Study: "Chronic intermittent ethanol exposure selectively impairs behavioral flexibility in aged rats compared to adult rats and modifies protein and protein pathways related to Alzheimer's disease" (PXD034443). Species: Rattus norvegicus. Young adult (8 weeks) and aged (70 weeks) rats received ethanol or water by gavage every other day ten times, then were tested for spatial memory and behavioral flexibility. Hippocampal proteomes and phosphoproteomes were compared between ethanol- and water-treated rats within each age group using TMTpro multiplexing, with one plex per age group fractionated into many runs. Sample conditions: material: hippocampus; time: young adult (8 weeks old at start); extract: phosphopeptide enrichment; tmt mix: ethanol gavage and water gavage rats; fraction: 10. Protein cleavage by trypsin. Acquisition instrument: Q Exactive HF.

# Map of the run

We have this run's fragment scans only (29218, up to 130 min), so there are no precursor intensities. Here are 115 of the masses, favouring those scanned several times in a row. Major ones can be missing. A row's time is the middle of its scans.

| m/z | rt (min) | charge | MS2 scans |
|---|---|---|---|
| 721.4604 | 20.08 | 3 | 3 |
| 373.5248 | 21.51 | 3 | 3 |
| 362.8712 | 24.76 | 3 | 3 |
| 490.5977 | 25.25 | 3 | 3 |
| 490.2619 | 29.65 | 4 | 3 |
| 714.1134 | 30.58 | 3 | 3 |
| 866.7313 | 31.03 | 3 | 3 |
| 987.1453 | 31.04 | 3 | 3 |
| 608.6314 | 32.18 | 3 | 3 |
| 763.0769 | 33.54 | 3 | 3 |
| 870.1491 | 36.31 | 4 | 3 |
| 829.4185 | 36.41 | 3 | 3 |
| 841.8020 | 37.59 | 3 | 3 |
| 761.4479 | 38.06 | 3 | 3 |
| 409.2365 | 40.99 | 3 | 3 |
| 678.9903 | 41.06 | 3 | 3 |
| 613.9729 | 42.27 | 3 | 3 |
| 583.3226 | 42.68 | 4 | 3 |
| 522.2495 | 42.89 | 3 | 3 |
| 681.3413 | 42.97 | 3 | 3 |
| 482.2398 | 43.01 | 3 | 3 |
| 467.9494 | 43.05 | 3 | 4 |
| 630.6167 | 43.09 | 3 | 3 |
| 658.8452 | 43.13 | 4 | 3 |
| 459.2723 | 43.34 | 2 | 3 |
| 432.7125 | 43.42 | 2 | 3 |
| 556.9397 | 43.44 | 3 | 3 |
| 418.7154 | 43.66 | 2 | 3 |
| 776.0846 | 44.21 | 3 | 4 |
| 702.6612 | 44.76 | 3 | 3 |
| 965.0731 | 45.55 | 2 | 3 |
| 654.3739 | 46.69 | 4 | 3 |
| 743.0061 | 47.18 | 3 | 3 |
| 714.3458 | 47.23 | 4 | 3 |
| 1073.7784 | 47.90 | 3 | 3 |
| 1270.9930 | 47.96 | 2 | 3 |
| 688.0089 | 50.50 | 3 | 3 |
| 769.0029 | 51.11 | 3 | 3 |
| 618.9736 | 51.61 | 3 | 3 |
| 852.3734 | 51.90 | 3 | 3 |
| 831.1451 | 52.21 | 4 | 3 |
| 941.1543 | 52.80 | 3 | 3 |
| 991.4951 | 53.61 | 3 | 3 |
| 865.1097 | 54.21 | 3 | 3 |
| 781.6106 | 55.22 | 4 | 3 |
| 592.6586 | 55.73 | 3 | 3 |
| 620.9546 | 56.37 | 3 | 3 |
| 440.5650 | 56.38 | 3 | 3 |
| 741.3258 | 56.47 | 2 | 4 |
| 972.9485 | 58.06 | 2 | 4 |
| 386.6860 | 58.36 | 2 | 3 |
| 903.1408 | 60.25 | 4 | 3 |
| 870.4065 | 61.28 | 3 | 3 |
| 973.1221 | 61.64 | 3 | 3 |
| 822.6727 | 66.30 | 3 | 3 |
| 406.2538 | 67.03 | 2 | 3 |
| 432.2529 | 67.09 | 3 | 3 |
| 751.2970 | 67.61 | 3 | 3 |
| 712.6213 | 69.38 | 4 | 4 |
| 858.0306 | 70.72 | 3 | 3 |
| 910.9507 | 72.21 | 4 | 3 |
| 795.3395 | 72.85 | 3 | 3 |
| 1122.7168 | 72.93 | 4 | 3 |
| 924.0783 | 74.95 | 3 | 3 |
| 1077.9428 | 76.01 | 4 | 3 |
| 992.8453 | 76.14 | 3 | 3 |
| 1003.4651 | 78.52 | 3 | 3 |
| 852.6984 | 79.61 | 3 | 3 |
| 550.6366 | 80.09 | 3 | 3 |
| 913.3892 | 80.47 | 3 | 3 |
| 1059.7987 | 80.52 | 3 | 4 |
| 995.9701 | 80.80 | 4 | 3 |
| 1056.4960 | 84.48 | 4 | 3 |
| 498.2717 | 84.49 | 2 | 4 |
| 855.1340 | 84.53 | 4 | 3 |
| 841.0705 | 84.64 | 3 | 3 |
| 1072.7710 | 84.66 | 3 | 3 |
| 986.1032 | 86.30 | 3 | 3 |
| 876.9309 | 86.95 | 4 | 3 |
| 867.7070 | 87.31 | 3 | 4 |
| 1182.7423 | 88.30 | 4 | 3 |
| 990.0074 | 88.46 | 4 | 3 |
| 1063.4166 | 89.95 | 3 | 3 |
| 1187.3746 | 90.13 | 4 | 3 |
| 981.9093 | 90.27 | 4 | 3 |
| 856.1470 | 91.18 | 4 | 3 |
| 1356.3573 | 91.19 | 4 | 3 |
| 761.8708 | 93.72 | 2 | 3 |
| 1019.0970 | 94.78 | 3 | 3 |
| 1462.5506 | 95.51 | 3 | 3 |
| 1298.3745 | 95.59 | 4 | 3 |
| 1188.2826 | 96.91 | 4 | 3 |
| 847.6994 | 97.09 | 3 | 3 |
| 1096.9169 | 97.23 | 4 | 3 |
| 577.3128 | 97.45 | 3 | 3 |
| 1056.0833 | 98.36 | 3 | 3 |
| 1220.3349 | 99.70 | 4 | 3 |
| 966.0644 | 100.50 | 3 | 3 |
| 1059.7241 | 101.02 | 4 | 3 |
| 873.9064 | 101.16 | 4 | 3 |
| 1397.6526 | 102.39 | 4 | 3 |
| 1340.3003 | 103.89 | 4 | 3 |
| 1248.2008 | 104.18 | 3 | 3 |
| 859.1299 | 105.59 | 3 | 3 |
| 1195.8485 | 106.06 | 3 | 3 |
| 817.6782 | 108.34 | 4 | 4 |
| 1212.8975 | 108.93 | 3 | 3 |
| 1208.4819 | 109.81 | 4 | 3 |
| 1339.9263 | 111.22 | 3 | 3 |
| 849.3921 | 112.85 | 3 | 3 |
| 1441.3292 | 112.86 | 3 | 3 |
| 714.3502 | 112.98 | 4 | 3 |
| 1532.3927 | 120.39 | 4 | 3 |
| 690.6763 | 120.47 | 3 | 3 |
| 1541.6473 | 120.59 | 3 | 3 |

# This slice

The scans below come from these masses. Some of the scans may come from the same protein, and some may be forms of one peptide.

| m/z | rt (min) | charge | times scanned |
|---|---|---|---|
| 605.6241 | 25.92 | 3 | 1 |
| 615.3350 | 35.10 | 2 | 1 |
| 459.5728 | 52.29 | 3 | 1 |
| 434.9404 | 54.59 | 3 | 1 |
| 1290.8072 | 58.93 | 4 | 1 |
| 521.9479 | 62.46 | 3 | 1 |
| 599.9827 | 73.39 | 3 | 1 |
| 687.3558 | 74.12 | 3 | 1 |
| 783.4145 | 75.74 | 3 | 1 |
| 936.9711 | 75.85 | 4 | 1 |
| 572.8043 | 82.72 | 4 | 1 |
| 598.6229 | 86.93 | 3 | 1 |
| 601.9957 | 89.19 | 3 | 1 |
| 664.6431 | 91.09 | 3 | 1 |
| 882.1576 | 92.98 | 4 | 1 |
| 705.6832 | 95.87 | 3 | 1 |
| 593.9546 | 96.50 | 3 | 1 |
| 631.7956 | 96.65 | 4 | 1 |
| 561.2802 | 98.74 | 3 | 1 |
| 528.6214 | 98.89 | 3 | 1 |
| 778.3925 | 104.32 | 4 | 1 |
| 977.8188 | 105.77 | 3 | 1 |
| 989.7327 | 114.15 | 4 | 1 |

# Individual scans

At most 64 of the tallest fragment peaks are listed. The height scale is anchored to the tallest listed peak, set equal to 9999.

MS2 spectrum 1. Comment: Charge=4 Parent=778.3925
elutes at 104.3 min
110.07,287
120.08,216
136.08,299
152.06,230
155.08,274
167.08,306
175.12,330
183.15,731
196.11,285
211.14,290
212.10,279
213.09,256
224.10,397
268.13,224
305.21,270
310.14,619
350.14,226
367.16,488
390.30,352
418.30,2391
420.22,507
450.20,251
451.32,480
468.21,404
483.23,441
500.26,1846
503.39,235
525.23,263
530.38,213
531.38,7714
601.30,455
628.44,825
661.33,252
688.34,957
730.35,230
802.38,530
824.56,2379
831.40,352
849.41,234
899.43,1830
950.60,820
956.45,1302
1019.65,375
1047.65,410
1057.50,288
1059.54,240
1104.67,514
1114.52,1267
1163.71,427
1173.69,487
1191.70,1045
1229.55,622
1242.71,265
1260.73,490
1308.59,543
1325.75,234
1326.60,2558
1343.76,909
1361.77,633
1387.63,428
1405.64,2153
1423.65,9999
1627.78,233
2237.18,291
Annotation: y1 +R at 175.12, y4 +PNN at 500.26, y5 +T at 601.30, y6 +S at 688.34, y7 +N at 802.38, y8 +P at 899.43, y9 +G at 956.45, y10 +T at 1057.50, y11 +G at 1114.52, y12 +D at 1229.55, y13 +P at 1326.60, y14 +P at 1423.65, b1 +(+304.21)-L at 418.30, b2 +I at 531.38, b3 +P at 628.44, b5 +PV at 824.56, y4-NH3 at 483.23, y13-H2O at 1308.59, y14-H2O at 1405.64, b7-H3PO4 at 950.60, b8-H3PO4 at 1047.65, b9-H3PO4 at 1104.67, b10-H3PO4 at 1191.70, a1 at 390.30, a2 at 503.39, internal-PG at 155.08, internal-IP-CO at 183.15, internal-IP at 211.14, internal-PN at 212.10, internal-PD at 213.09, internal-PPD at 310.14, internal-PPDGT at 468.21, internal-PPDGTG at 525.23, whole tag at 305.21
Putative peptide: (+304.21)-LIPPVGS(+79.97)PGSSTPLPPDGTGPNSTPNNR
Chance of being right: 95%

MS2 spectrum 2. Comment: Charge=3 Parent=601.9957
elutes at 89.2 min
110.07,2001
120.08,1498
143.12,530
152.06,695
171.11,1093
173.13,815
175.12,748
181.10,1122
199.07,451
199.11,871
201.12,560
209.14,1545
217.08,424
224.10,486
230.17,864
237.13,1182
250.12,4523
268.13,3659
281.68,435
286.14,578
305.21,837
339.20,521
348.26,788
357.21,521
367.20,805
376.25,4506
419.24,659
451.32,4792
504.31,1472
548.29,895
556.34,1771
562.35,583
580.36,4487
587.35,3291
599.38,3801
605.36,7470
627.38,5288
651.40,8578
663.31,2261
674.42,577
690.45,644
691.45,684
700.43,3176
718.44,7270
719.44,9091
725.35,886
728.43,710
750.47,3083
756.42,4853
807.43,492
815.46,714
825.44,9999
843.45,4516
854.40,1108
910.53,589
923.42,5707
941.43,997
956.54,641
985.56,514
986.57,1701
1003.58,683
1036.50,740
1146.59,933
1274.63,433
Annotation: y1 +K(+304.21) at 451.32, y2 +E at 580.36, y3 +A at 651.40, y4 +V at 750.47, b1 +(+304.21)-A at 376.25, b4 +PT(+79.97)A at 725.35, b5 +E at 854.40, b6 +S at 941.43, y2-H2O at 562.35, y2-H2O^2 at 281.68, b3-H3PO4 at 556.34, b4-H3PO4 at 627.38, b5-H3PO4 at 756.42, b6-H3PO4 at 843.45, b6-H2O at 923.42, b7-H3PO4 at 956.54, b7-H2O at 1036.50, a1 at 348.26, whole tag at 305.21
Putative peptide: (+304.21)-APT(+79.97)AESLVAEK(+304.21)
Chance of being right: 99%

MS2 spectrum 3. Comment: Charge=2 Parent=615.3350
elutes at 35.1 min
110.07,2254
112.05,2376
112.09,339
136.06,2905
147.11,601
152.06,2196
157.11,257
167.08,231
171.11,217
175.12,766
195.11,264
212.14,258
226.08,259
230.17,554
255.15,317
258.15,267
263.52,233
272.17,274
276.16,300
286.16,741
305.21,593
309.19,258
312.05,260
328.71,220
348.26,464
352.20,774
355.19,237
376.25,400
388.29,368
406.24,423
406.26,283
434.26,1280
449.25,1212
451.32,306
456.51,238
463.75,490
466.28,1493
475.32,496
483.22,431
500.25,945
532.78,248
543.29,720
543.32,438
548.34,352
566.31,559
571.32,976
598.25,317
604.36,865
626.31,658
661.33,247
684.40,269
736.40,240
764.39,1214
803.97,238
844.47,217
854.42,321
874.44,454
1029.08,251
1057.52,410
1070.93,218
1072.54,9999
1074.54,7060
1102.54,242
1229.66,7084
Annotation: y1 +R at 175.12, y2 +P at 272.17, y4 +PP at 466.28, y5 +C(+57.02) at 626.31, y7 +VE at 854.42, b1 +(+304.21)-A at 376.25, b2 +V at 475.32, b3 +E at 604.36, b4 +C(+57.02) at 764.39, y1-H2O at 157.11, y2-NH3 at 255.15, y3-NH3 at 352.20, y4-NH3 at 449.25, a1 at 348.26, a4 at 736.40, parent at 1229.66, imm(R-NH3) at 112.09, whole tag at 305.21
Putative peptide: (+304.21)-AVEC(+57.02)PPPR
Chance of being right: 99%

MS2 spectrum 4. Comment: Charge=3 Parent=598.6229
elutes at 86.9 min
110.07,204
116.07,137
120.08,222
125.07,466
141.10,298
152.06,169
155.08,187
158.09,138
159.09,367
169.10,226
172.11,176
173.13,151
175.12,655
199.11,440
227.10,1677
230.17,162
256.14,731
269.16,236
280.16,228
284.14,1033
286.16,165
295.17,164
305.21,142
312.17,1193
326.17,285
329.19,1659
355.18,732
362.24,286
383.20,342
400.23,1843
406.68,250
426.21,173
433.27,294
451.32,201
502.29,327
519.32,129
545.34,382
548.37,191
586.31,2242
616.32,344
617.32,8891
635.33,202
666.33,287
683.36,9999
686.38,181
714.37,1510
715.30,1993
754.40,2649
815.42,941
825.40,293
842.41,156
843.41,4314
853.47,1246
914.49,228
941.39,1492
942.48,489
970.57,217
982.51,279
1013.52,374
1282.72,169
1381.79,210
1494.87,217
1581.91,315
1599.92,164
Annotation: y1 +R at 175.12, y3 +PG at 329.19, y4 +A at 400.23, y5 +W at 586.31, y6 +P at 683.36, y7 +A at 754.40, y8 +V at 853.47, y9 +E at 982.51, b1 +(+304.21)-G at 362.24, b2 +A at 433.27, b4 +S(+79.97)D at 715.30, b6 +PE at 941.39, y1-NH3 at 158.09, y3-NH3 at 312.17, y4-NH3 at 383.20, y6-NH3 at 666.33, b3-H3PO4 at 502.29, b4-H3PO4 at 617.32, b5-H3PO4 at 714.37, b6-H3PO4 at 843.41, b7-H3PO4 at 942.48, b8-H3PO4 at 1013.52, internal-AP-CO at 141.10, internal-PG at 155.08, internal-AP at 169.10, internal-PE-CO at 199.11, internal-PE at 227.10, internal-PW-CO at 256.14, internal-PW at 284.14, internal-PEV at 326.17, internal-APW at 355.18, internal-APWA at 426.21, imm(W) at 159.09, whole tag at 305.21
Putative peptide: (+304.21)-GAS(+79.97)DPEVAPWAPGR
Chance of being right: 99%

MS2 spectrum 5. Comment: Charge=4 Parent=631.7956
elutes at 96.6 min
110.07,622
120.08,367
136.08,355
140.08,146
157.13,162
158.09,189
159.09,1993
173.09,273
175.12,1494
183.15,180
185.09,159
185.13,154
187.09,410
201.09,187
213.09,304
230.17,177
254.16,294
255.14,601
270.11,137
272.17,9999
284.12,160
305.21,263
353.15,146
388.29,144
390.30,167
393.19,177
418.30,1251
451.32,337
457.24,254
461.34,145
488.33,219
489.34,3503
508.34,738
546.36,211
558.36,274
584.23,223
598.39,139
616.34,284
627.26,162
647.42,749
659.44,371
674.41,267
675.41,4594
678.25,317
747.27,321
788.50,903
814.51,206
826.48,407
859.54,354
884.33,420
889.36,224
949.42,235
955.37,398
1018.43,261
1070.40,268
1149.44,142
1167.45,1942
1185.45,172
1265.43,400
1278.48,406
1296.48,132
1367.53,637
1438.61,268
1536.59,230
Annotation: y1 +R at 175.12, y2 +P at 272.17, y7 at 949.42, y12 at 1536.59, b1 +(+304.21)-L at 418.30, b2 +A at 489.34, b3 +W at 675.41, b4 +L at 788.50, b5 +A at 859.54, y1-NH3 at 158.09, y2-H2O at 254.16, y2-NH3 at 255.14, y12-H3PO4 at 1438.61, a1 at 390.30, a2 at 461.34, a3 at 647.42, internal-LA-CO at 157.13, internal-AE-CO at 173.09, internal-PD-CO at 185.09, internal-LA at 185.13, internal-AE at 201.09, internal-PD at 213.09, internal-PDA at 284.12, imm(H) at 110.07, imm(F) at 120.08, imm(Y) at 136.08, imm(W) at 159.09, whole tag at 305.21
Putative peptide: (+304.21)-LAWLAEPDAHS(+79.97)HFDYDPR
Chance of being right: 98%

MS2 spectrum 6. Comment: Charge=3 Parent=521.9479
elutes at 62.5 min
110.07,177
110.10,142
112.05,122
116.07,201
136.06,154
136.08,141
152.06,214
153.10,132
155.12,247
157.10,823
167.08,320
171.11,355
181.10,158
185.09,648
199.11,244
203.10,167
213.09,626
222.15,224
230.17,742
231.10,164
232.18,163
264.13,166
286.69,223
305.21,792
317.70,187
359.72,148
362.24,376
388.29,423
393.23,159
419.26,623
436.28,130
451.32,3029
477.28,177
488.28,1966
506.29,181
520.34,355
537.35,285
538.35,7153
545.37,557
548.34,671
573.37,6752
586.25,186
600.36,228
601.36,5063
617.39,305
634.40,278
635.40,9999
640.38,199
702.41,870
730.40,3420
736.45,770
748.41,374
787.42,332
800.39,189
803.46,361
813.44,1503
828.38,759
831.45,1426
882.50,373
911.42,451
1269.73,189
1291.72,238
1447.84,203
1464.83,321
Annotation: y1 +K(+304.21) at 451.32, y2 +S at 538.35, y3 +P at 635.40, y4 +T at 736.45, b1 +(+304.21)-G at 362.24, b2 +G at 419.26, b3 +S(+79.97) at 586.25, b5 +LE at 828.38, y2-H2O at 520.34, y3-H2O at 617.39, y4-H2O^2 at 359.72, b3-H3PO4 at 488.28, b4-H3PO4 at 601.36, b5-H3PO4 at 730.40, b6-H3PO4 at 831.45, b6-H2O at 911.42, a5 at 800.39, internal-PS-CO at 157.10, internal-PS-H2O at 167.08, internal-TP-CO at 171.11, internal-TP-H2O at 181.10, internal-PS at 185.09, internal-TP at 199.11, internal-ET-CO at 203.10, internal-ET-H2O at 213.09, internal-ET at 231.10, whole tag at 305.21
Putative peptide: (+304.21)-GGS(+79.97)LETPSK(+304.21)
Chance of being right: 99%

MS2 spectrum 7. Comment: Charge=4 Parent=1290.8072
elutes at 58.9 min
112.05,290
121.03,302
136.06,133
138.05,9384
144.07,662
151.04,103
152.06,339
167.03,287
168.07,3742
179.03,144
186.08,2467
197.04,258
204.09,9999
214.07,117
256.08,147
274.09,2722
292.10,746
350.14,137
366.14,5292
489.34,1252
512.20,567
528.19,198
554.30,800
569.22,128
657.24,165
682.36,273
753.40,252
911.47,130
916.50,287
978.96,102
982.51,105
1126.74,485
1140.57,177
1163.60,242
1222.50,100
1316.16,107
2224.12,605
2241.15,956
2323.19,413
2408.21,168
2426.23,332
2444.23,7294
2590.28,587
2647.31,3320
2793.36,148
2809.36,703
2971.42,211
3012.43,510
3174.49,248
Annotation: y5 at 554.30, y7 +GA at 682.36, y8 +A at 753.40, y10 +SA at 911.47, y11 +A at 982.51, y13 +SA at 1140.57, b2 +(+304.21)-AL at 489.34, b7 at 916.50, HexNAc fragment at 138.05, HexNAc fragment at 144.07, HexNAc-2H2O at 168.07, HexNAc-H2O at 186.08, HexNAc at 204.09, NeuAc-H2O at 274.09, NeuAc at 292.10, HexHexNAc at 366.14, HexHexNAcFuc at 512.20, Hex2HexNAc at 528.19, HexHexNAcNeuAc at 657.24, Y0 at 2241.15, Y1 at 2444.23, Y1+Fuc at 2590.28, Y2 at 2647.31, Y2+Fuc at 2793.36, Y3 at 2809.36, Y4 at 2971.42
Putative peptide: (+304.21)-ALPGGTDN(+2919.04)ASAASAAGAPGPQR
Chance of being right: 90%

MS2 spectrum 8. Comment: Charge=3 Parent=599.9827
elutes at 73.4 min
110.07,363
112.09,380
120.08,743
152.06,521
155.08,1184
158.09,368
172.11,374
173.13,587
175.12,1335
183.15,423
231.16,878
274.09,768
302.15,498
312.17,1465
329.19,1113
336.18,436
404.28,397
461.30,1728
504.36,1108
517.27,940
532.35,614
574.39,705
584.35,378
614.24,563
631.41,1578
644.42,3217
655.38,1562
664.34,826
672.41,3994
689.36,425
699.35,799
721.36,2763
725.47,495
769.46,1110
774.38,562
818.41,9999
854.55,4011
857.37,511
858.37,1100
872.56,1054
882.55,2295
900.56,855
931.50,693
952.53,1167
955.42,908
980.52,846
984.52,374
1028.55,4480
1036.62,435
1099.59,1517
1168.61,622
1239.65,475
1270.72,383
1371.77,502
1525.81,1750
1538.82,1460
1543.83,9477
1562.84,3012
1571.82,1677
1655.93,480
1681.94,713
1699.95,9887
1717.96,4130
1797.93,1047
Annotation: y1 +R at 175.12, y3 +PG at 329.19, y5 +ST at 517.27, y6 +F at 664.34, y7 +G at 721.36, y8 +P at 818.41, y9 +L at 931.50, y10 +P at 1028.55, y11 +A at 1099.59, b1^2 +(+304.21)-R at 231.16, b2 +A at 532.35, b3 +S(+79.97) at 699.35, b6 +APL at 980.52, y1-NH3 at 158.09, y3-NH3 at 312.17, y12-H3PO4 at 1168.61, y13-H3PO4 at 1239.65, b4-H3PO4 at 672.41, b5-H3PO4 at 769.46, b6-H3PO4 at 882.55, b8-H3PO4 at 1036.62, b10-H3PO4 at 1270.72, b11-H3PO4 at 1371.77, a2 at 504.36, a6 at 952.53, parent at 1797.93, internal-PGF at 302.15, imm(R-NH3) at 112.09, imm(F) at 120.08
Putative peptide: (+304.21)-RAS(+79.97)APLPGFSTPGR
Chance of being right: 99%

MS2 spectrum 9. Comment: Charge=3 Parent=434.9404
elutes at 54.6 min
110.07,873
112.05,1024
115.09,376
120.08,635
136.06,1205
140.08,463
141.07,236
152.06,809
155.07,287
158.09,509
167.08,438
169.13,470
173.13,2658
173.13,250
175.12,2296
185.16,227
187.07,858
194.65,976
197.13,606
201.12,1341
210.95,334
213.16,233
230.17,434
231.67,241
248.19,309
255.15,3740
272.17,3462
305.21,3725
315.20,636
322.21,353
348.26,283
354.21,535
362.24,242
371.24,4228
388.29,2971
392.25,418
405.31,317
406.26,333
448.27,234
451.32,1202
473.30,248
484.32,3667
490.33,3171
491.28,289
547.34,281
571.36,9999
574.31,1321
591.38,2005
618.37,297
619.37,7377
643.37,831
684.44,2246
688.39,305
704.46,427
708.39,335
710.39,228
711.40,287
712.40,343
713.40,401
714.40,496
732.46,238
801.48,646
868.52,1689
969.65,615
Annotation: y1 +R at 175.12, y2 +P at 272.17, y3 +V at 371.24, y4 +I at 484.32, y5 +S at 571.36, y6 +L at 684.44, b2 +K(+304.21)G at 490.33, b3 +E at 619.37, b4 +L at 732.46, y1-NH3 at 158.09, y2-NH3 at 255.15, y3-NH3 at 354.21, b2-NH3 at 473.30, b5-H2O at 801.48, a1 at 405.31, a3 at 591.38, a4 at 704.46, internal-VP-CO at 169.13, internal-LS-CO at 173.13, internal-IV-CO at 185.16, internal-GE at 187.07, internal-VP at 197.13, internal-LS at 201.12, internal-IV at 213.16, whole tag at 305.21
Putative peptide: K(+304.21)GELSIVPR
Chance of being right: 80%
Alternative assignments: (+304.21)-KGELSIVPR (prob. 15%)
The site of the modification is ambiguous.

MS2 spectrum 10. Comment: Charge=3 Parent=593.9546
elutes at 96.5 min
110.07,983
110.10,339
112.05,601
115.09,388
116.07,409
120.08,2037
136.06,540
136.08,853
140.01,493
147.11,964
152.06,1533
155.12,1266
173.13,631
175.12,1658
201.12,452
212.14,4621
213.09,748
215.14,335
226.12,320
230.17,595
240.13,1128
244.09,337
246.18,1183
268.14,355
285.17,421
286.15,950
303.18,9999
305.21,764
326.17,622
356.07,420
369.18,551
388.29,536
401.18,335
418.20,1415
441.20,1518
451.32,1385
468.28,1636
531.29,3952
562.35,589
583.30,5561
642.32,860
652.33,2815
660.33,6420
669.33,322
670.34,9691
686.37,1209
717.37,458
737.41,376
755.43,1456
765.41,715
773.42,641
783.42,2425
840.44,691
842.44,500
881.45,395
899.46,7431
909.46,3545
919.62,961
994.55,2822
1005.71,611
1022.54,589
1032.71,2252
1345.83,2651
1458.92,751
Annotation: y1 +R at 175.12, y2 +Q at 303.18, y3 +D at 418.20, y4 +L at 531.29, y5 +E at 660.33, y6 +L at 773.42, b1 +(+304.21)-Y at 468.28, b2 +D at 583.30, b3 +S at 670.34, b4 +L at 783.42, b5 +G at 840.44, y2-H2O at 285.17, y2-NH3 at 286.15, y3-NH3 at 401.18, y5-H2O at 642.32, y7-H3PO4 at 842.44, y8-H3PO4 at 899.46, b3-H2O at 652.33, b4-H2O at 765.41, b6-H3PO4 at 909.46, b7-H3PO4 at 1022.54, a4 at 755.43, internal-SL-CO at 173.13, internal-SL at 201.12, internal-DQ at 244.09, imm(Y) at 136.08, whole tag at 305.21
Putative peptide: (+304.21)-YDSLGS(+79.97)LELDQR
Chance of being right: 99%

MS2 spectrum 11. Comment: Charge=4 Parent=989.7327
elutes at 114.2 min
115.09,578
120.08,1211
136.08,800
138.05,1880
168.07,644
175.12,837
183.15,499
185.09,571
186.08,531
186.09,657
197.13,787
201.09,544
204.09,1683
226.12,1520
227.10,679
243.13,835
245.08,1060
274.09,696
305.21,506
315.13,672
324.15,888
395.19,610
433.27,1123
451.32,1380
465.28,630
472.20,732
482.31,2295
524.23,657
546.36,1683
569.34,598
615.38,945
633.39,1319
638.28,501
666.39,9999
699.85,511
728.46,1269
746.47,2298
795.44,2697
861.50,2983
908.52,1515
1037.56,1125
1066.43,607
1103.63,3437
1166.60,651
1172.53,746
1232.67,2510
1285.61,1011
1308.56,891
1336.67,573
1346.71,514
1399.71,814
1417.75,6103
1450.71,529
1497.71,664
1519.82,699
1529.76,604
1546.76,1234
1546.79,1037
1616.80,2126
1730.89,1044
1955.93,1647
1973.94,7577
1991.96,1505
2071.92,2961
Annotation: y1 +R at 175.12, y4 +PPL at 482.31, y5 +S at 569.34, y6 +P at 666.39, y7 +E at 795.44, y8 +L at 908.52, y9 +E at 1037.56, y10 +E at 1166.60, y18 at 2071.92, b1 +(+304.21)-Q at 433.27, b2 +I at 546.36, b3 +S at 633.39, b4 +I at 746.47, b5 +D at 861.50, b7 +EL at 1103.63, b8 +E at 1232.67, b9 +N at 1346.71, b10 +A at 1417.75, b11 +E at 1546.79, y4-NH3 at 465.28, y12-H3PO4 at 1336.67, y13-H3PO4 at 1450.71, y18-H3PO4 at 1973.94, b3-H2O at 615.38, b4-H2O at 728.46, b11-NH3 at 1529.76, internal-PS at 185.09, internal-NA at 186.09, internal-AE at 201.09, internal-PQ at 226.12, internal-PE at 227.10, internal-EL at 243.13, internal-DE at 245.08, internal-ENA at 315.13, internal-PPE at 324.15, internal-PPEA at 395.19, internal-PPEAE at 524.23, internal-PPEAEN at 638.28, whole tag at 305.21
Putative peptide: (+304.21)-QISIDELENAELPQPPEAENS(+79.97)TEELEPSPPLR
Chance of being right: 60%
Alternative assignments: (+304.21)-QISIDELENAELPQPPEAENST(+79.97)EELEPSPPLR (prob. 35%)
The site of the modification is ambiguous.

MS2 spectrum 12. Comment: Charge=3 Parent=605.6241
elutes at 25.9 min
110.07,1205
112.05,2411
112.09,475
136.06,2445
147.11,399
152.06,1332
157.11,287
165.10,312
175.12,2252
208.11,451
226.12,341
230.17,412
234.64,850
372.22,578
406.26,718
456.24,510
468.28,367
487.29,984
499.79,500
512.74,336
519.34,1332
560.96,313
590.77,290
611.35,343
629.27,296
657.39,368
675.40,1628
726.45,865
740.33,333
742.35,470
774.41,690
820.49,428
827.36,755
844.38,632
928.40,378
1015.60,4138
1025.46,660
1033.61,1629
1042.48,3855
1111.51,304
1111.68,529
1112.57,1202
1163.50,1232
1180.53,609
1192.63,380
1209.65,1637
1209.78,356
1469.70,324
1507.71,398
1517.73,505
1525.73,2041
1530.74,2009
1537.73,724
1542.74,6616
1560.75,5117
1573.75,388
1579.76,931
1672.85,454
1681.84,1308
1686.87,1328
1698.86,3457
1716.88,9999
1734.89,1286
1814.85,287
Annotation: y1 +R at 175.12, y3 +HR at 468.28, y3^2 at 234.64, y6 +SC(+57.02)E at 844.38, y8 +PT at 1042.48, b1 +(+304.21)-T at 406.26, b2 +I at 519.34, y1-H2O at 157.11, y5-NH3 at 740.33, y6-NH3 at 827.36, y7-NH3 at 928.40, y8-NH3 at 1025.46, y8-H2O^2 at 512.74, y9-H3PO4 at 1111.51, b4-H3PO4 at 675.40, parent at 1814.85, imm(H) at 110.07, imm(R-NH3) at 112.09
Putative peptide: (+304.21)-TISS(+79.97)PTSC(+57.02)EHRR
Chance of being right: 95%

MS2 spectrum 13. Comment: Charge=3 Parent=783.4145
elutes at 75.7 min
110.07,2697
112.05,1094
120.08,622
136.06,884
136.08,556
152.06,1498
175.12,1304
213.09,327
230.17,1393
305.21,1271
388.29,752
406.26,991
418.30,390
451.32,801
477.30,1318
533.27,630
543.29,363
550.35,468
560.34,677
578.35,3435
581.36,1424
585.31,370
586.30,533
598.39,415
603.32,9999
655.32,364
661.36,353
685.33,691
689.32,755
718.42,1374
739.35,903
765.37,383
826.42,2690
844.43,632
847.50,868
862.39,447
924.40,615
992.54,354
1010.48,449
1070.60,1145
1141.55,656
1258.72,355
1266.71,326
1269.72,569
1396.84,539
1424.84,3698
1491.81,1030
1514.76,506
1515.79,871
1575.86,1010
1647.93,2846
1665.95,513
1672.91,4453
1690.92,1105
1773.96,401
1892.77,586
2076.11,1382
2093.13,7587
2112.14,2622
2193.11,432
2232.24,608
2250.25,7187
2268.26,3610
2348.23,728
Annotation: y1 +R at 175.12, y5 at 603.32, y8 +PGS(+79.97) at 924.40, b1 +(+304.21)-T at 406.26, b2 +A at 477.30, b3 +T at 578.35, b7 at 992.54, b8 +K(+304.21) at 1424.84, y5-H2O at 585.31, y5-NH3 at 586.30, y8-H3PO4 at 826.42, y9-H3PO4 at 1258.72, y12-H3PO4 at 1575.86, y13-H3PO4 at 1672.91, y14-H3PO4 at 1773.96, b3-H2O at 560.34, b11-H3PO4 at 1647.93, a3 at 550.35, a8 at 1396.84, parent at 2348.23, internal-PPGYK(+304.21) at 847.50, imm(F) at 120.08, imm(Y) at 136.08, whole tag at 305.21
Putative peptide: (+304.21)-TATPPGYK(+304.21)PGS(+79.97)PPSFR
Chance of being right: 99%

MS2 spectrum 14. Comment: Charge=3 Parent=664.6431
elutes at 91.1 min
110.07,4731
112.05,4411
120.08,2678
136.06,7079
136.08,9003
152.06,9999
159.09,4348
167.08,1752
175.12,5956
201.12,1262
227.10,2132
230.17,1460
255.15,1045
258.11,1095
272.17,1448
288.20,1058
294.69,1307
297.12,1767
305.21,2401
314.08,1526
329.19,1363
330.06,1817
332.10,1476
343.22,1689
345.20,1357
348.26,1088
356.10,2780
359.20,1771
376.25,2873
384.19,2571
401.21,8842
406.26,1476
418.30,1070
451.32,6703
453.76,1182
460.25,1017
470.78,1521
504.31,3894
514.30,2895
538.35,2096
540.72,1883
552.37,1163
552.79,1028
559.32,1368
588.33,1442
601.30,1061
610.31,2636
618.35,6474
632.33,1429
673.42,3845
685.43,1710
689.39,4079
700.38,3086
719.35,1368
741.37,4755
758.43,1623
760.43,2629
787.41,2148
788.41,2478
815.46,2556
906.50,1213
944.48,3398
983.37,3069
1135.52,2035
Annotation: y1 +R at 175.12, y3 +PE at 401.21, y4 +I at 514.30, y5 +W at 700.38, y6 +S at 787.41, b1 +(+304.21)-A at 376.25, b2 +Q at 504.31, b3 +N at 618.35, b4 +A at 689.39, b5 +A at 760.43, y3-NH3 at 384.19, b7-H3PO4 at 944.48, a1 at 348.26, internal-AAD at 258.11, imm(Y) at 136.08, imm(W) at 159.09, whole tag at 305.21
Putative peptide: (+304.21)-AQNAADS(+79.97)YSWIPER
Chance of being right: 90%
Alternative assignments: (+304.21)-AQNAADSY(+79.97)SWIPER (prob. 10%)
The site of the modification is ambiguous.

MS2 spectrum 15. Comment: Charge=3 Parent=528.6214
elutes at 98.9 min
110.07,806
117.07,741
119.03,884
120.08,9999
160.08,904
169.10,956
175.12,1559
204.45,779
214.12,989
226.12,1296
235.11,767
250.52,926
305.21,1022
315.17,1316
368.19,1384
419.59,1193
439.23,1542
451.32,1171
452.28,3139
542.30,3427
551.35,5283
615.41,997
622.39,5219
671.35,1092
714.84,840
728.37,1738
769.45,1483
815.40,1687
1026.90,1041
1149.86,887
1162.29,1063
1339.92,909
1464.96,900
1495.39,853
Annotation: y1 +R at 175.12, y5 at 542.30, y6 +E at 671.35, y7 +G at 728.37, y8 +S at 815.40, b1 +(+304.21)-F at 452.28, b2 +V at 551.35, b3 +A at 622.39, b4 +F at 769.45, internal-FS at 235.11, internal-GQS(-18.01)L at 368.19, imm(F) at 120.08, whole tag at 305.21
Putative peptide: (+304.21)-FVAFSGEGQS(-18.01)LR
Chance of being right: 85%
Alternative assignments: another sequence or form (prob. 15%)

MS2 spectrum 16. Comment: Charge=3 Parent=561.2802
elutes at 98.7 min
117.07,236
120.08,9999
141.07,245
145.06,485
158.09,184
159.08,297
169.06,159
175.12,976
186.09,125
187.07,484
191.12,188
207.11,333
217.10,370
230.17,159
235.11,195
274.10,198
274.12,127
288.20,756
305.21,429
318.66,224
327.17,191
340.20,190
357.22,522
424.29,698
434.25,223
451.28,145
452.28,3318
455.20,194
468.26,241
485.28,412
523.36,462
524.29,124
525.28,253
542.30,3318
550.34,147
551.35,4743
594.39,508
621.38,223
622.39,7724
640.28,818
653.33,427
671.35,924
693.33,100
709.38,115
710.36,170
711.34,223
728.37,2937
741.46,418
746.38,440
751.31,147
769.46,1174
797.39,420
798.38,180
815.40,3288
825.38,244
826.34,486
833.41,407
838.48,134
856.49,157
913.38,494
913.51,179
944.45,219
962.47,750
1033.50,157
Against scan 15, the neutral mass is about 97.98 Da heavier. Recurring here: scan 15's b1, b2, b3, b4 and y1. Shifted by that mass: scan 15's y5 to 640.28, y7 to 826.34, y8 to 913.38.
Annotation: y1 +R at 175.12, y2 +L at 288.20, y3 +S(+79.97) at 455.20, y5 +GQ at 640.28, y7 +GE at 826.34, y8 +S at 913.38, b1 +(+304.21)-F at 452.28, b2 +V at 551.35, b3 +A at 622.39, b4 +F at 769.46, b5 +S at 856.49, b6 +G at 913.51, y1-NH3 at 158.09, y3-H3PO4 at 357.22, y4-H3PO4 at 485.28, y5-H3PO4 at 542.30, y6-H3PO4 at 671.35, y6-H2O at 751.31, y7-H3PO4 at 728.37, y8-H3PO4 at 815.40, y9-H3PO4 at 962.47, y10-H3PO4 at 1033.50, b5-H2O at 838.48, a1 at 424.29, a2 at 523.36, a3 at 594.39, a4 at 741.46, internal-SG-CO at 117.07, internal-SG at 145.06, internal-GE-CO at 159.08, internal-GE-H2O at 169.06, internal-GQ at 186.09, internal-GE at 187.07, internal-FS-CO at 207.11, internal-FS-H2O at 217.10, internal-FS at 235.11, internal-SGE at 274.10, imm(F) at 120.08, whole tag at 305.21
Putative peptide: (+304.21)-FVAFSGEGQS(+79.97)LR
Chance of being right: 99%

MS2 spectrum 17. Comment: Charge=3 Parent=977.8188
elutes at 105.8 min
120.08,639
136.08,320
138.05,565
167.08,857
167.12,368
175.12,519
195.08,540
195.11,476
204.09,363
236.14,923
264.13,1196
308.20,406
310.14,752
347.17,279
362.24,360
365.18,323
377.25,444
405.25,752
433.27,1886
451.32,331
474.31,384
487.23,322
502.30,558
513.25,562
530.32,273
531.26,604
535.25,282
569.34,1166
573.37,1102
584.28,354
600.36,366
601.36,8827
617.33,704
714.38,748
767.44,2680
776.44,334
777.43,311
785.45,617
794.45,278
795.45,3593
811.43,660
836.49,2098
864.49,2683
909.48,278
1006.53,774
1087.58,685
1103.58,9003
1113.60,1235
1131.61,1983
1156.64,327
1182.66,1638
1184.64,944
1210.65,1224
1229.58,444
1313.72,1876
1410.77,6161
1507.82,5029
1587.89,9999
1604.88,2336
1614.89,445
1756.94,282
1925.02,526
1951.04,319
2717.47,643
Annotation: y1 +R at 175.12, y5 at 569.34, y7 +PQ at 794.45, y8 +D at 909.48, y9 +P at 1006.53, y10 +P at 1103.58, y12 +PL at 1313.72, y13 +P at 1410.77, y14 +P at 1507.82, y15 +P at 1604.88, b1 +(+304.21)-G at 362.24, b2 +A at 433.27, b3 +P at 530.32, b4 +A at 601.36, y7-H2O at 776.44, y7-NH3 at 777.43, b6-H3PO4 at 767.44, b7-H3PO4 at 864.49, b10-H3PO4 at 1229.58, a4 at 573.37, internal-PP-CO at 167.12, internal-PP at 195.11, internal-PPL at 308.20, internal-PPD at 310.14, internal-PPPL at 405.25, internal-PPPPL at 502.30, internal-PPDPQ at 535.25, internal-PPLPPD at 617.33
Putative peptide: (+304.21)-GAPAPS(+79.97)PPTS(+79.97)PPPPLPPDPQPSPLR
Chance of being right: 50%
Alternative assignments: (+304.21)-GAPAPSPPT(+79.97)S(+79.97)PPPPLPPDPQPSPLR (prob. 45%)
The site of the modification is ambiguous.

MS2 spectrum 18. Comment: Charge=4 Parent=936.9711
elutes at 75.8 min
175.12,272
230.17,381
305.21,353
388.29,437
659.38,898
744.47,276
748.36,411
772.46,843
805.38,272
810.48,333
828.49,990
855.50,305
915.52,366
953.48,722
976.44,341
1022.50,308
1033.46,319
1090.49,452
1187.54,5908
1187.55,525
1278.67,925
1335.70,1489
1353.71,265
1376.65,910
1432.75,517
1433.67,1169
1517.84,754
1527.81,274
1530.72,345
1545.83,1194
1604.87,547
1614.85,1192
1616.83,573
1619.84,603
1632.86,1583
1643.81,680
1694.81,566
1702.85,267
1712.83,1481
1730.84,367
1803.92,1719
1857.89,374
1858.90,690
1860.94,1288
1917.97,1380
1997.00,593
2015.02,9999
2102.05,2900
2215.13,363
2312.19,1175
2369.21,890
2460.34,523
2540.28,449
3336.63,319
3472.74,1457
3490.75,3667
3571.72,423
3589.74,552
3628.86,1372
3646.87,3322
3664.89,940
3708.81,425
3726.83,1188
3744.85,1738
Annotation: y1 +R at 175.12, y8 at 748.36, y9 +G at 805.38, y12 +GGG at 976.44, y13 +G at 1033.46, y14 +G at 1090.49, y15 +P at 1187.54, y16 +K(+304.21) at 1619.84, y18 +PS at 1803.92, y19 +G at 1860.94, y20 +G at 1917.97, y21 +P at 2015.02, y22 +S at 2102.05, y23 +L at 2215.13, y24 +P at 2312.19, y25 +G at 2369.21, y27 +GN at 2540.28, b9 at 1376.65, b10 +G at 1433.67, b11 +P at 1530.72, b12 +L at 1643.81, b13 +S at 1730.84, y21-H2O at 1997.00, b3-H3PO4 at 659.38, b4-H3PO4 at 772.46, b5-H2O at 953.48, b9-H3PO4 at 1278.67, b10-H3PO4 at 1335.70, b11-H3PO4 at 1432.75, b12-H3PO4 at 1545.83, b13-H3PO4 at 1632.86, b13-H2O at 1712.83, b19-H3PO4 at 2460.34, b33-H3PO4 at 3472.74, a13 at 1702.85, parent at 3744.85, internal-PGGPSK(+304.21) at 828.49, whole tag at 305.21
Putative peptide: (+304.21)-RES(+79.97)LTSFGNGPLSPGGPSK(+304.21)PGGGGGGPGSGSTSR
Chance of being right: 95%

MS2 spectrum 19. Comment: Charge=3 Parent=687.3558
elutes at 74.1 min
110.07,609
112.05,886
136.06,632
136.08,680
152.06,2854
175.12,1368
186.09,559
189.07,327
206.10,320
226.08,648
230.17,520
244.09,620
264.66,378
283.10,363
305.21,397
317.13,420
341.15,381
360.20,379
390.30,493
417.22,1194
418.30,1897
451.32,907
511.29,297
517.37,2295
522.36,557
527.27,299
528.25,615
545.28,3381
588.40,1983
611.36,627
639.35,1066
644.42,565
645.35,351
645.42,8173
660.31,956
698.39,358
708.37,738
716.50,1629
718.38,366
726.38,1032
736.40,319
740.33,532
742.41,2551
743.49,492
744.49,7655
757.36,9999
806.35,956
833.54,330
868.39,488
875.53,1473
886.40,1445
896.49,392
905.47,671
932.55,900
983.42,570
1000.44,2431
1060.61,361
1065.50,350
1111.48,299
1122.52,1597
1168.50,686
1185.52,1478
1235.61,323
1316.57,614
Annotation: y1 +R at 175.12, y3 +GQ at 360.20, y4 +G at 417.22, y5 +Q at 545.28, y6 +D at 660.31, y7 +P at 757.36, y8 +E at 886.40, y9 +N at 1000.44, y11 +GQ at 1185.52, y12 +M at 1316.57, b1 +(+304.21)-L at 418.30, b2 +V at 517.37, b3 +A at 588.40, b4 +G at 645.42, b5 +V at 744.49, b6 +M at 875.53, b7 +G at 932.55, b8 +Q at 1060.61, y5-NH3 at 528.25, y7-NH3 at 740.33, y8-H2O at 868.39, y9-NH3 at 983.42, y10-NH3 at 1111.48, y11-NH3 at 1168.50, a1 at 390.30, a5 at 716.50, internal-GQ at 186.09, internal-MG at 189.07, internal-NE-H2O at 226.08, internal-NE at 244.09, internal-MGQ at 317.13, internal-NEP at 341.15, whole tag at 305.21
Putative peptide: (+304.21)-LVAGVMGQNEPDQGGQR
Chance of being right: 99%

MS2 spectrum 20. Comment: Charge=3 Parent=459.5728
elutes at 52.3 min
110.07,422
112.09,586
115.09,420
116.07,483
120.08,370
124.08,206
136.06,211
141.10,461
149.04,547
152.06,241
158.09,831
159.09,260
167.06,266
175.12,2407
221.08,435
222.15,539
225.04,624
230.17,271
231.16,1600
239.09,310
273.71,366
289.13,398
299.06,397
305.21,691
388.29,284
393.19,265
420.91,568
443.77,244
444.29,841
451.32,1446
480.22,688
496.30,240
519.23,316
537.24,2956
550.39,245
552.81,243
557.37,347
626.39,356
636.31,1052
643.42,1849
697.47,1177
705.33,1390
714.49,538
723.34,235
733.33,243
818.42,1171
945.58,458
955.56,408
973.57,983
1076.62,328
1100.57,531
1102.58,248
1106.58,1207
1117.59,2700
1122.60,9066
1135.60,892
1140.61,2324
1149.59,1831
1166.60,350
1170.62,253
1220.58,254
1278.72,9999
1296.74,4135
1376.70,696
Annotation: y1 +R at 175.12, y3 +SM at 393.19, y4 +S at 480.22, y5 +G at 537.24, y6 +V at 636.31, b1^2 +(+304.21)-R at 231.16, y1-NH3 at 158.09, y2-NH3 at 289.13, y5-H2O at 519.23, y7-H3PO4 at 705.33, y8-H3PO4 at 818.42, b2-NH3 at 557.37, b3-H3PO4 at 643.42, b6-H3PO4^2 at 443.77, b7-H3PO4 at 973.57, b8-H3PO4^2 at 552.81, parent at 1376.70, imm(R-NH3) at 112.09, whole tag at 305.21
Putative peptide: (+304.21)-RLS(+79.97)VGSSMR
Chance of being right: 99%

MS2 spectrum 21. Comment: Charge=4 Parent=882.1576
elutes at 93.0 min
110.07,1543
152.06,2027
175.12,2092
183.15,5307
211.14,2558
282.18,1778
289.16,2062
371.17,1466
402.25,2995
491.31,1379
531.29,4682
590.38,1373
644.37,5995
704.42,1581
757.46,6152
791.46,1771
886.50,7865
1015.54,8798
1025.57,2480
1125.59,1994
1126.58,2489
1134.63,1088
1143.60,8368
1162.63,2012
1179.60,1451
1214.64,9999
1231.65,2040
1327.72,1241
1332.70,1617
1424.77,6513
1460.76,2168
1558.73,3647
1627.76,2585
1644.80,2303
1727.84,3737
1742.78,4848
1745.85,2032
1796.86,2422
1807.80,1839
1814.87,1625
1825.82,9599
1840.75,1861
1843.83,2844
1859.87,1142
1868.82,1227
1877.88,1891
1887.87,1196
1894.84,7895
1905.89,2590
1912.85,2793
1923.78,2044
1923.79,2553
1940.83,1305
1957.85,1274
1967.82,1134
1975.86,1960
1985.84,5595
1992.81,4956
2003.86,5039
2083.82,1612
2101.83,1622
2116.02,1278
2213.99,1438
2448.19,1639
Annotation: y1 +R at 175.12, y2 +N at 289.16, y3 +I at 402.25, y4 +E at 531.29, y5 +L at 644.37, y6 +I at 757.46, y7 +E at 886.50, y8 +E at 1015.54, y9 +Q at 1143.60, y10 +A at 1214.64, y11 +L at 1327.72, y12 +P at 1424.77, b2 +(+304.21)-SV at 491.31, b3 +V at 590.38, b4 +N at 704.42, b5 +S at 791.46, b7 +PH at 1025.57, b8 +H at 1162.63, b11 +S(+79.97)TQ at 1558.73, b13 +S(+79.97)D at 1840.75, b15 +TC(+57.02) at 2101.83, y9-H2O at 1125.59, y9-NH3 at 1126.58, b9-H3PO4 at 1231.65, b10-H3PO4 at 1332.70, b11-H3PO4 at 1460.76, b12-H3PO4 at 1627.76, b13-H3PO4 at 1742.78, b14-H3PO4 at 1843.83, b14-H2O at 1923.79, b15-H3PO4 at 2003.86, b15-H2O at 2083.82, b17-H3PO4 at 2213.99, a8 at 1134.63, internal-PL-CO at 183.15, internal-PL at 211.14, internal-PLA at 282.18, internal-C(+57.02)PL at 371.17, imm(H) at 110.07
Putative peptide: (+304.21)-SVVNSPHHS(+79.97)TQS(+79.97)DTC(+57.02)PLAQEEILEINR
Chance of being right: 75%
Alternative assignments: (+304.21)-SVVNSPHHST(+79.97)QS(+79.97)DTC(+57.02)PLAQEEILEINR (prob. 10%); (+304.21)-SVVNSPHHS(+79.97)TQSDT(+79.97)C(+57.02)PLAQEEILEINR (prob. 5%)
The site of the modification is ambiguous.

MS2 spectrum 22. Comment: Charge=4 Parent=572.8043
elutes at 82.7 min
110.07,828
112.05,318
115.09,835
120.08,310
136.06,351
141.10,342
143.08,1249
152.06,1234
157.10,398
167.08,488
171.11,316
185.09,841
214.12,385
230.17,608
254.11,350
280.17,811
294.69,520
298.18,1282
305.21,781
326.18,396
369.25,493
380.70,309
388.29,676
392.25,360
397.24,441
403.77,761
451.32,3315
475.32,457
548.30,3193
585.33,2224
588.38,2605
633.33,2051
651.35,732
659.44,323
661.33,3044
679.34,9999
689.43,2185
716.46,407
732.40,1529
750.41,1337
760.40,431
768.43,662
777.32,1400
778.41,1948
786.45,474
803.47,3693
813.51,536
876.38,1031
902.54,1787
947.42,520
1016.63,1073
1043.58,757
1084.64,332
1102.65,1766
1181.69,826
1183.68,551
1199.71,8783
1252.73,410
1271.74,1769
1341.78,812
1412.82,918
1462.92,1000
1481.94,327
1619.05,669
Annotation: y1 +K(+304.21) at 451.32, y2 +H at 588.38, y2^2 at 294.69, y3 +T at 689.43, y4 +N at 803.47, y5 +V at 902.54, y7 +SL at 1102.65, y8 +P at 1199.71, y10 +AA at 1341.78, y11 +A at 1412.82, b1 +(+304.21)-S at 392.25, b4 +S(+79.97)SM at 777.32, b5 +V at 876.38, b6 +A at 947.42, y4-NH3 at 786.45, y7-H2O at 1084.64, y8-H2O at 1181.69, y9-H2O at 1252.73, b4-H3PO4 at 679.34, b5-H3PO4 at 778.41, internal-AA-CO at 115.09, internal-AA at 143.08, internal-PS-CO at 157.10, internal-PS-H2O at 167.08, internal-VA at 171.11, internal-PS at 185.09, internal-VN at 214.12, internal-PSL-H2O at 280.17, internal-PSL at 298.18, internal-PSLV at 397.24, imm(H) at 110.07, whole tag at 305.21
Putative peptide: (+304.21)-SS(+79.97)SMVAAAPSLVNTHK(+304.21)
Chance of being right: 55%
Alternative assignments: (+304.21)-SSS(+79.97)MVAAAPSLVNTHK(+304.21) (prob. 40%)
The site of the modification is ambiguous.

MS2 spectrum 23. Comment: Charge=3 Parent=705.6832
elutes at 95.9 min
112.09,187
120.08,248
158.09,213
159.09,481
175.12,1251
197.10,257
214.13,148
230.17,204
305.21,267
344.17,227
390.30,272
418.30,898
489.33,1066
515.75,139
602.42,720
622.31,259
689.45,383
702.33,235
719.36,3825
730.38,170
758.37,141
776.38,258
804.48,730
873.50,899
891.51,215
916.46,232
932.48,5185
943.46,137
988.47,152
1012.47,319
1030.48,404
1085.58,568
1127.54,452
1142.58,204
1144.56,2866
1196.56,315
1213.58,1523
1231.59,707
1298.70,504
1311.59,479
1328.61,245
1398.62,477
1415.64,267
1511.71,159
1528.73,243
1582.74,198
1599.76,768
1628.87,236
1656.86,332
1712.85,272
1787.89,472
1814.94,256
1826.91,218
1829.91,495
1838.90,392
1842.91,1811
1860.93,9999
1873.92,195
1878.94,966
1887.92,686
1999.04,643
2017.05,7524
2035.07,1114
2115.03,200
Annotation: y1 +R at 175.12, y5 at 622.31, y6 +P at 719.36, y8 +GR at 932.48, y10 +PD at 1144.56, b1 +(+304.21)-L at 418.30, b2 +A at 489.33, b3 +L at 602.42, b4 +S at 689.45, b5 +D at 804.48, y1-NH3 at 158.09, y2-NH3 at 344.17, y6-NH3 at 702.33, y9-NH3 at 1030.48, y9-NH3^2 at 515.75, y10-NH3 at 1127.54, y11-H3PO4 at 1213.58, y12-H3PO4 at 1328.61, y13-H3PO4 at 1415.64, y14-H3PO4 at 1528.73, y15-H3PO4 at 1599.76, b6-H3PO4 at 873.50, b8-H3PO4 at 1085.58, b10-H3PO4 at 1298.70, b14-H3PO4 at 1656.86, a1 at 390.30, parent at 2115.03, internal-GR at 214.13, imm(R-NH3) at 112.09, imm(F) at 120.08, imm(W) at 159.09, whole tag at 305.21
Putative peptide: (+304.21)-LALSDS(+79.97)PDGRPGGFWR
Chance of being right: 99%

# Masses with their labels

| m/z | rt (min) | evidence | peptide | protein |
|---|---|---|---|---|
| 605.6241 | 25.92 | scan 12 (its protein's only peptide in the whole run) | (+304.21)-TISS(+79.97)PTSC(+57.02)EHRR | Spred2 (rests on one peptide) |
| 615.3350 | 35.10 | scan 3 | (+304.21)-AVEC(+57.02)PPPR | Kars1 |
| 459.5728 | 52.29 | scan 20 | (+304.21)-RLS(+79.97)VGSSMR | Slc43a2 |
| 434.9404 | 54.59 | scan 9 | K(+304.21)GELSIVPR (site uncertain) | Kars1 |
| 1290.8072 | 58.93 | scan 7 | (+304.21)-ALPGGTDN(+2919.04)ASAASAAGAPGPQR | Nptxr |
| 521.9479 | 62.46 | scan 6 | (+304.21)-GGS(+79.97)LETPSK(+304.21) | Ildr2 |
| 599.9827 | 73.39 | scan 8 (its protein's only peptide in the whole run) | (+304.21)-RAS(+79.97)APLPGFSTPGR | Hspb6 (rests on one peptide) |
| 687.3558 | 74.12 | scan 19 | (+304.21)-LVAGVMGQNEPDQGGQR | Hsd17b10 |
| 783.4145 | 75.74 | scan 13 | (+304.21)-TATPPGYK(+304.21)PGS(+79.97)PPSFR | Atn1 |
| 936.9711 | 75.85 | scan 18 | (+304.21)-RES(+79.97)LTSFGNGPLSPGGPSK(+304.21)PGGGGGGPGSGSTSR | Itpr1 (or a close relative) |
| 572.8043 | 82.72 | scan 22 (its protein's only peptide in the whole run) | (+304.21)-SS(+79.97)SMVAAAPSLVNTHK(+304.21) (site uncertain) | Unc80 (rests on one peptide) |
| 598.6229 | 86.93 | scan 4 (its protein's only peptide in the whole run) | (+304.21)-GAS(+79.97)DPEVAPWAPGR | Mtch1 (rests on one peptide) |
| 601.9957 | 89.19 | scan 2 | (+304.21)-APT(+79.97)AESLVAEK(+304.21) | Iqsec3 |
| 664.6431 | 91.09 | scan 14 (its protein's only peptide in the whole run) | (+304.21)-AQNAADS(+79.97)YSWIPER (site uncertain) | Cd93 (rests on one peptide) |
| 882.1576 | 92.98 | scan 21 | (+304.21)-SVVNSPHHS(+79.97)TQS(+79.97)DTC(+57.02)PLAQEEILEINR (site uncertain) | Kcnc1 |
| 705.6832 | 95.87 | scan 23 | (+304.21)-LALSDS(+79.97)PDGRPGGFWR | Kcnc1 |
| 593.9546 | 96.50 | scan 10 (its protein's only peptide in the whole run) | (+304.21)-YDSLGS(+79.97)LELDQR | Akt2 (rests on one peptide) |
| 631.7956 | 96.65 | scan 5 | (+304.21)-LAWLAEPDAHS(+79.97)HFDYDPR | Kcnc1 |
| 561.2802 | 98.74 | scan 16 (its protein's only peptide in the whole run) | (+304.21)-FVAFSGEGQS(+79.97)LR | Ufd1 (rests on one peptide) |
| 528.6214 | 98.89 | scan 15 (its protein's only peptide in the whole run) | (+304.21)-FVAFSGEGQS(-18.01)LR | Ufd1 (rests on one peptide) |
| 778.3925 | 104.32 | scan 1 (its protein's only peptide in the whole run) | (+304.21)-LIPPVGS(+79.97)PGSSTPLPPDGTGPNSTPNNR | Bcl9 (rests on one peptide) |
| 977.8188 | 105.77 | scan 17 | (+304.21)-GAPAPS(+79.97)PPTS(+79.97)PPPPLPPDPQPSPLR (site uncertain) | Iqsec3 |
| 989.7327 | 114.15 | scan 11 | (+304.21)-QISIDELENAELPQPPEAENS(+79.97)TEELEPSPPLR (site uncertain) | Itpr1 (or a close relative) |

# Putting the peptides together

- Scans 2 and 17: 2 peptides of IQ motif and SEC7 domain-containing protein 3 (Iqsec3, Q76M68). These scans cover residues 354-364 and 1061-1085 of its 1194 residues.
- Scans 3 and 9: 2 peptides of Lysine--tRNA ligase (Kars1, Q5XIM7). These scans cover residues 222-230 and 460-467 of its 626 residues.
- Scans 5, 21 and 23: 3 peptides of Voltage-gated potassium channel KCNC1 (Kcnc1, P25122). These scans cover residues 34-51, 155-170 and 474-500 of its 585 residues.
- Scans 11 and 18: 2 peptides of Isoform 3 of Inositol 1,4,5-trisphosphate-gated calcium channel ITPR1 (Itpr1, P29994-3). These scans cover residues 1693-1724 and 1753-1786 of its 2749 residues. Each could also come from a close relative.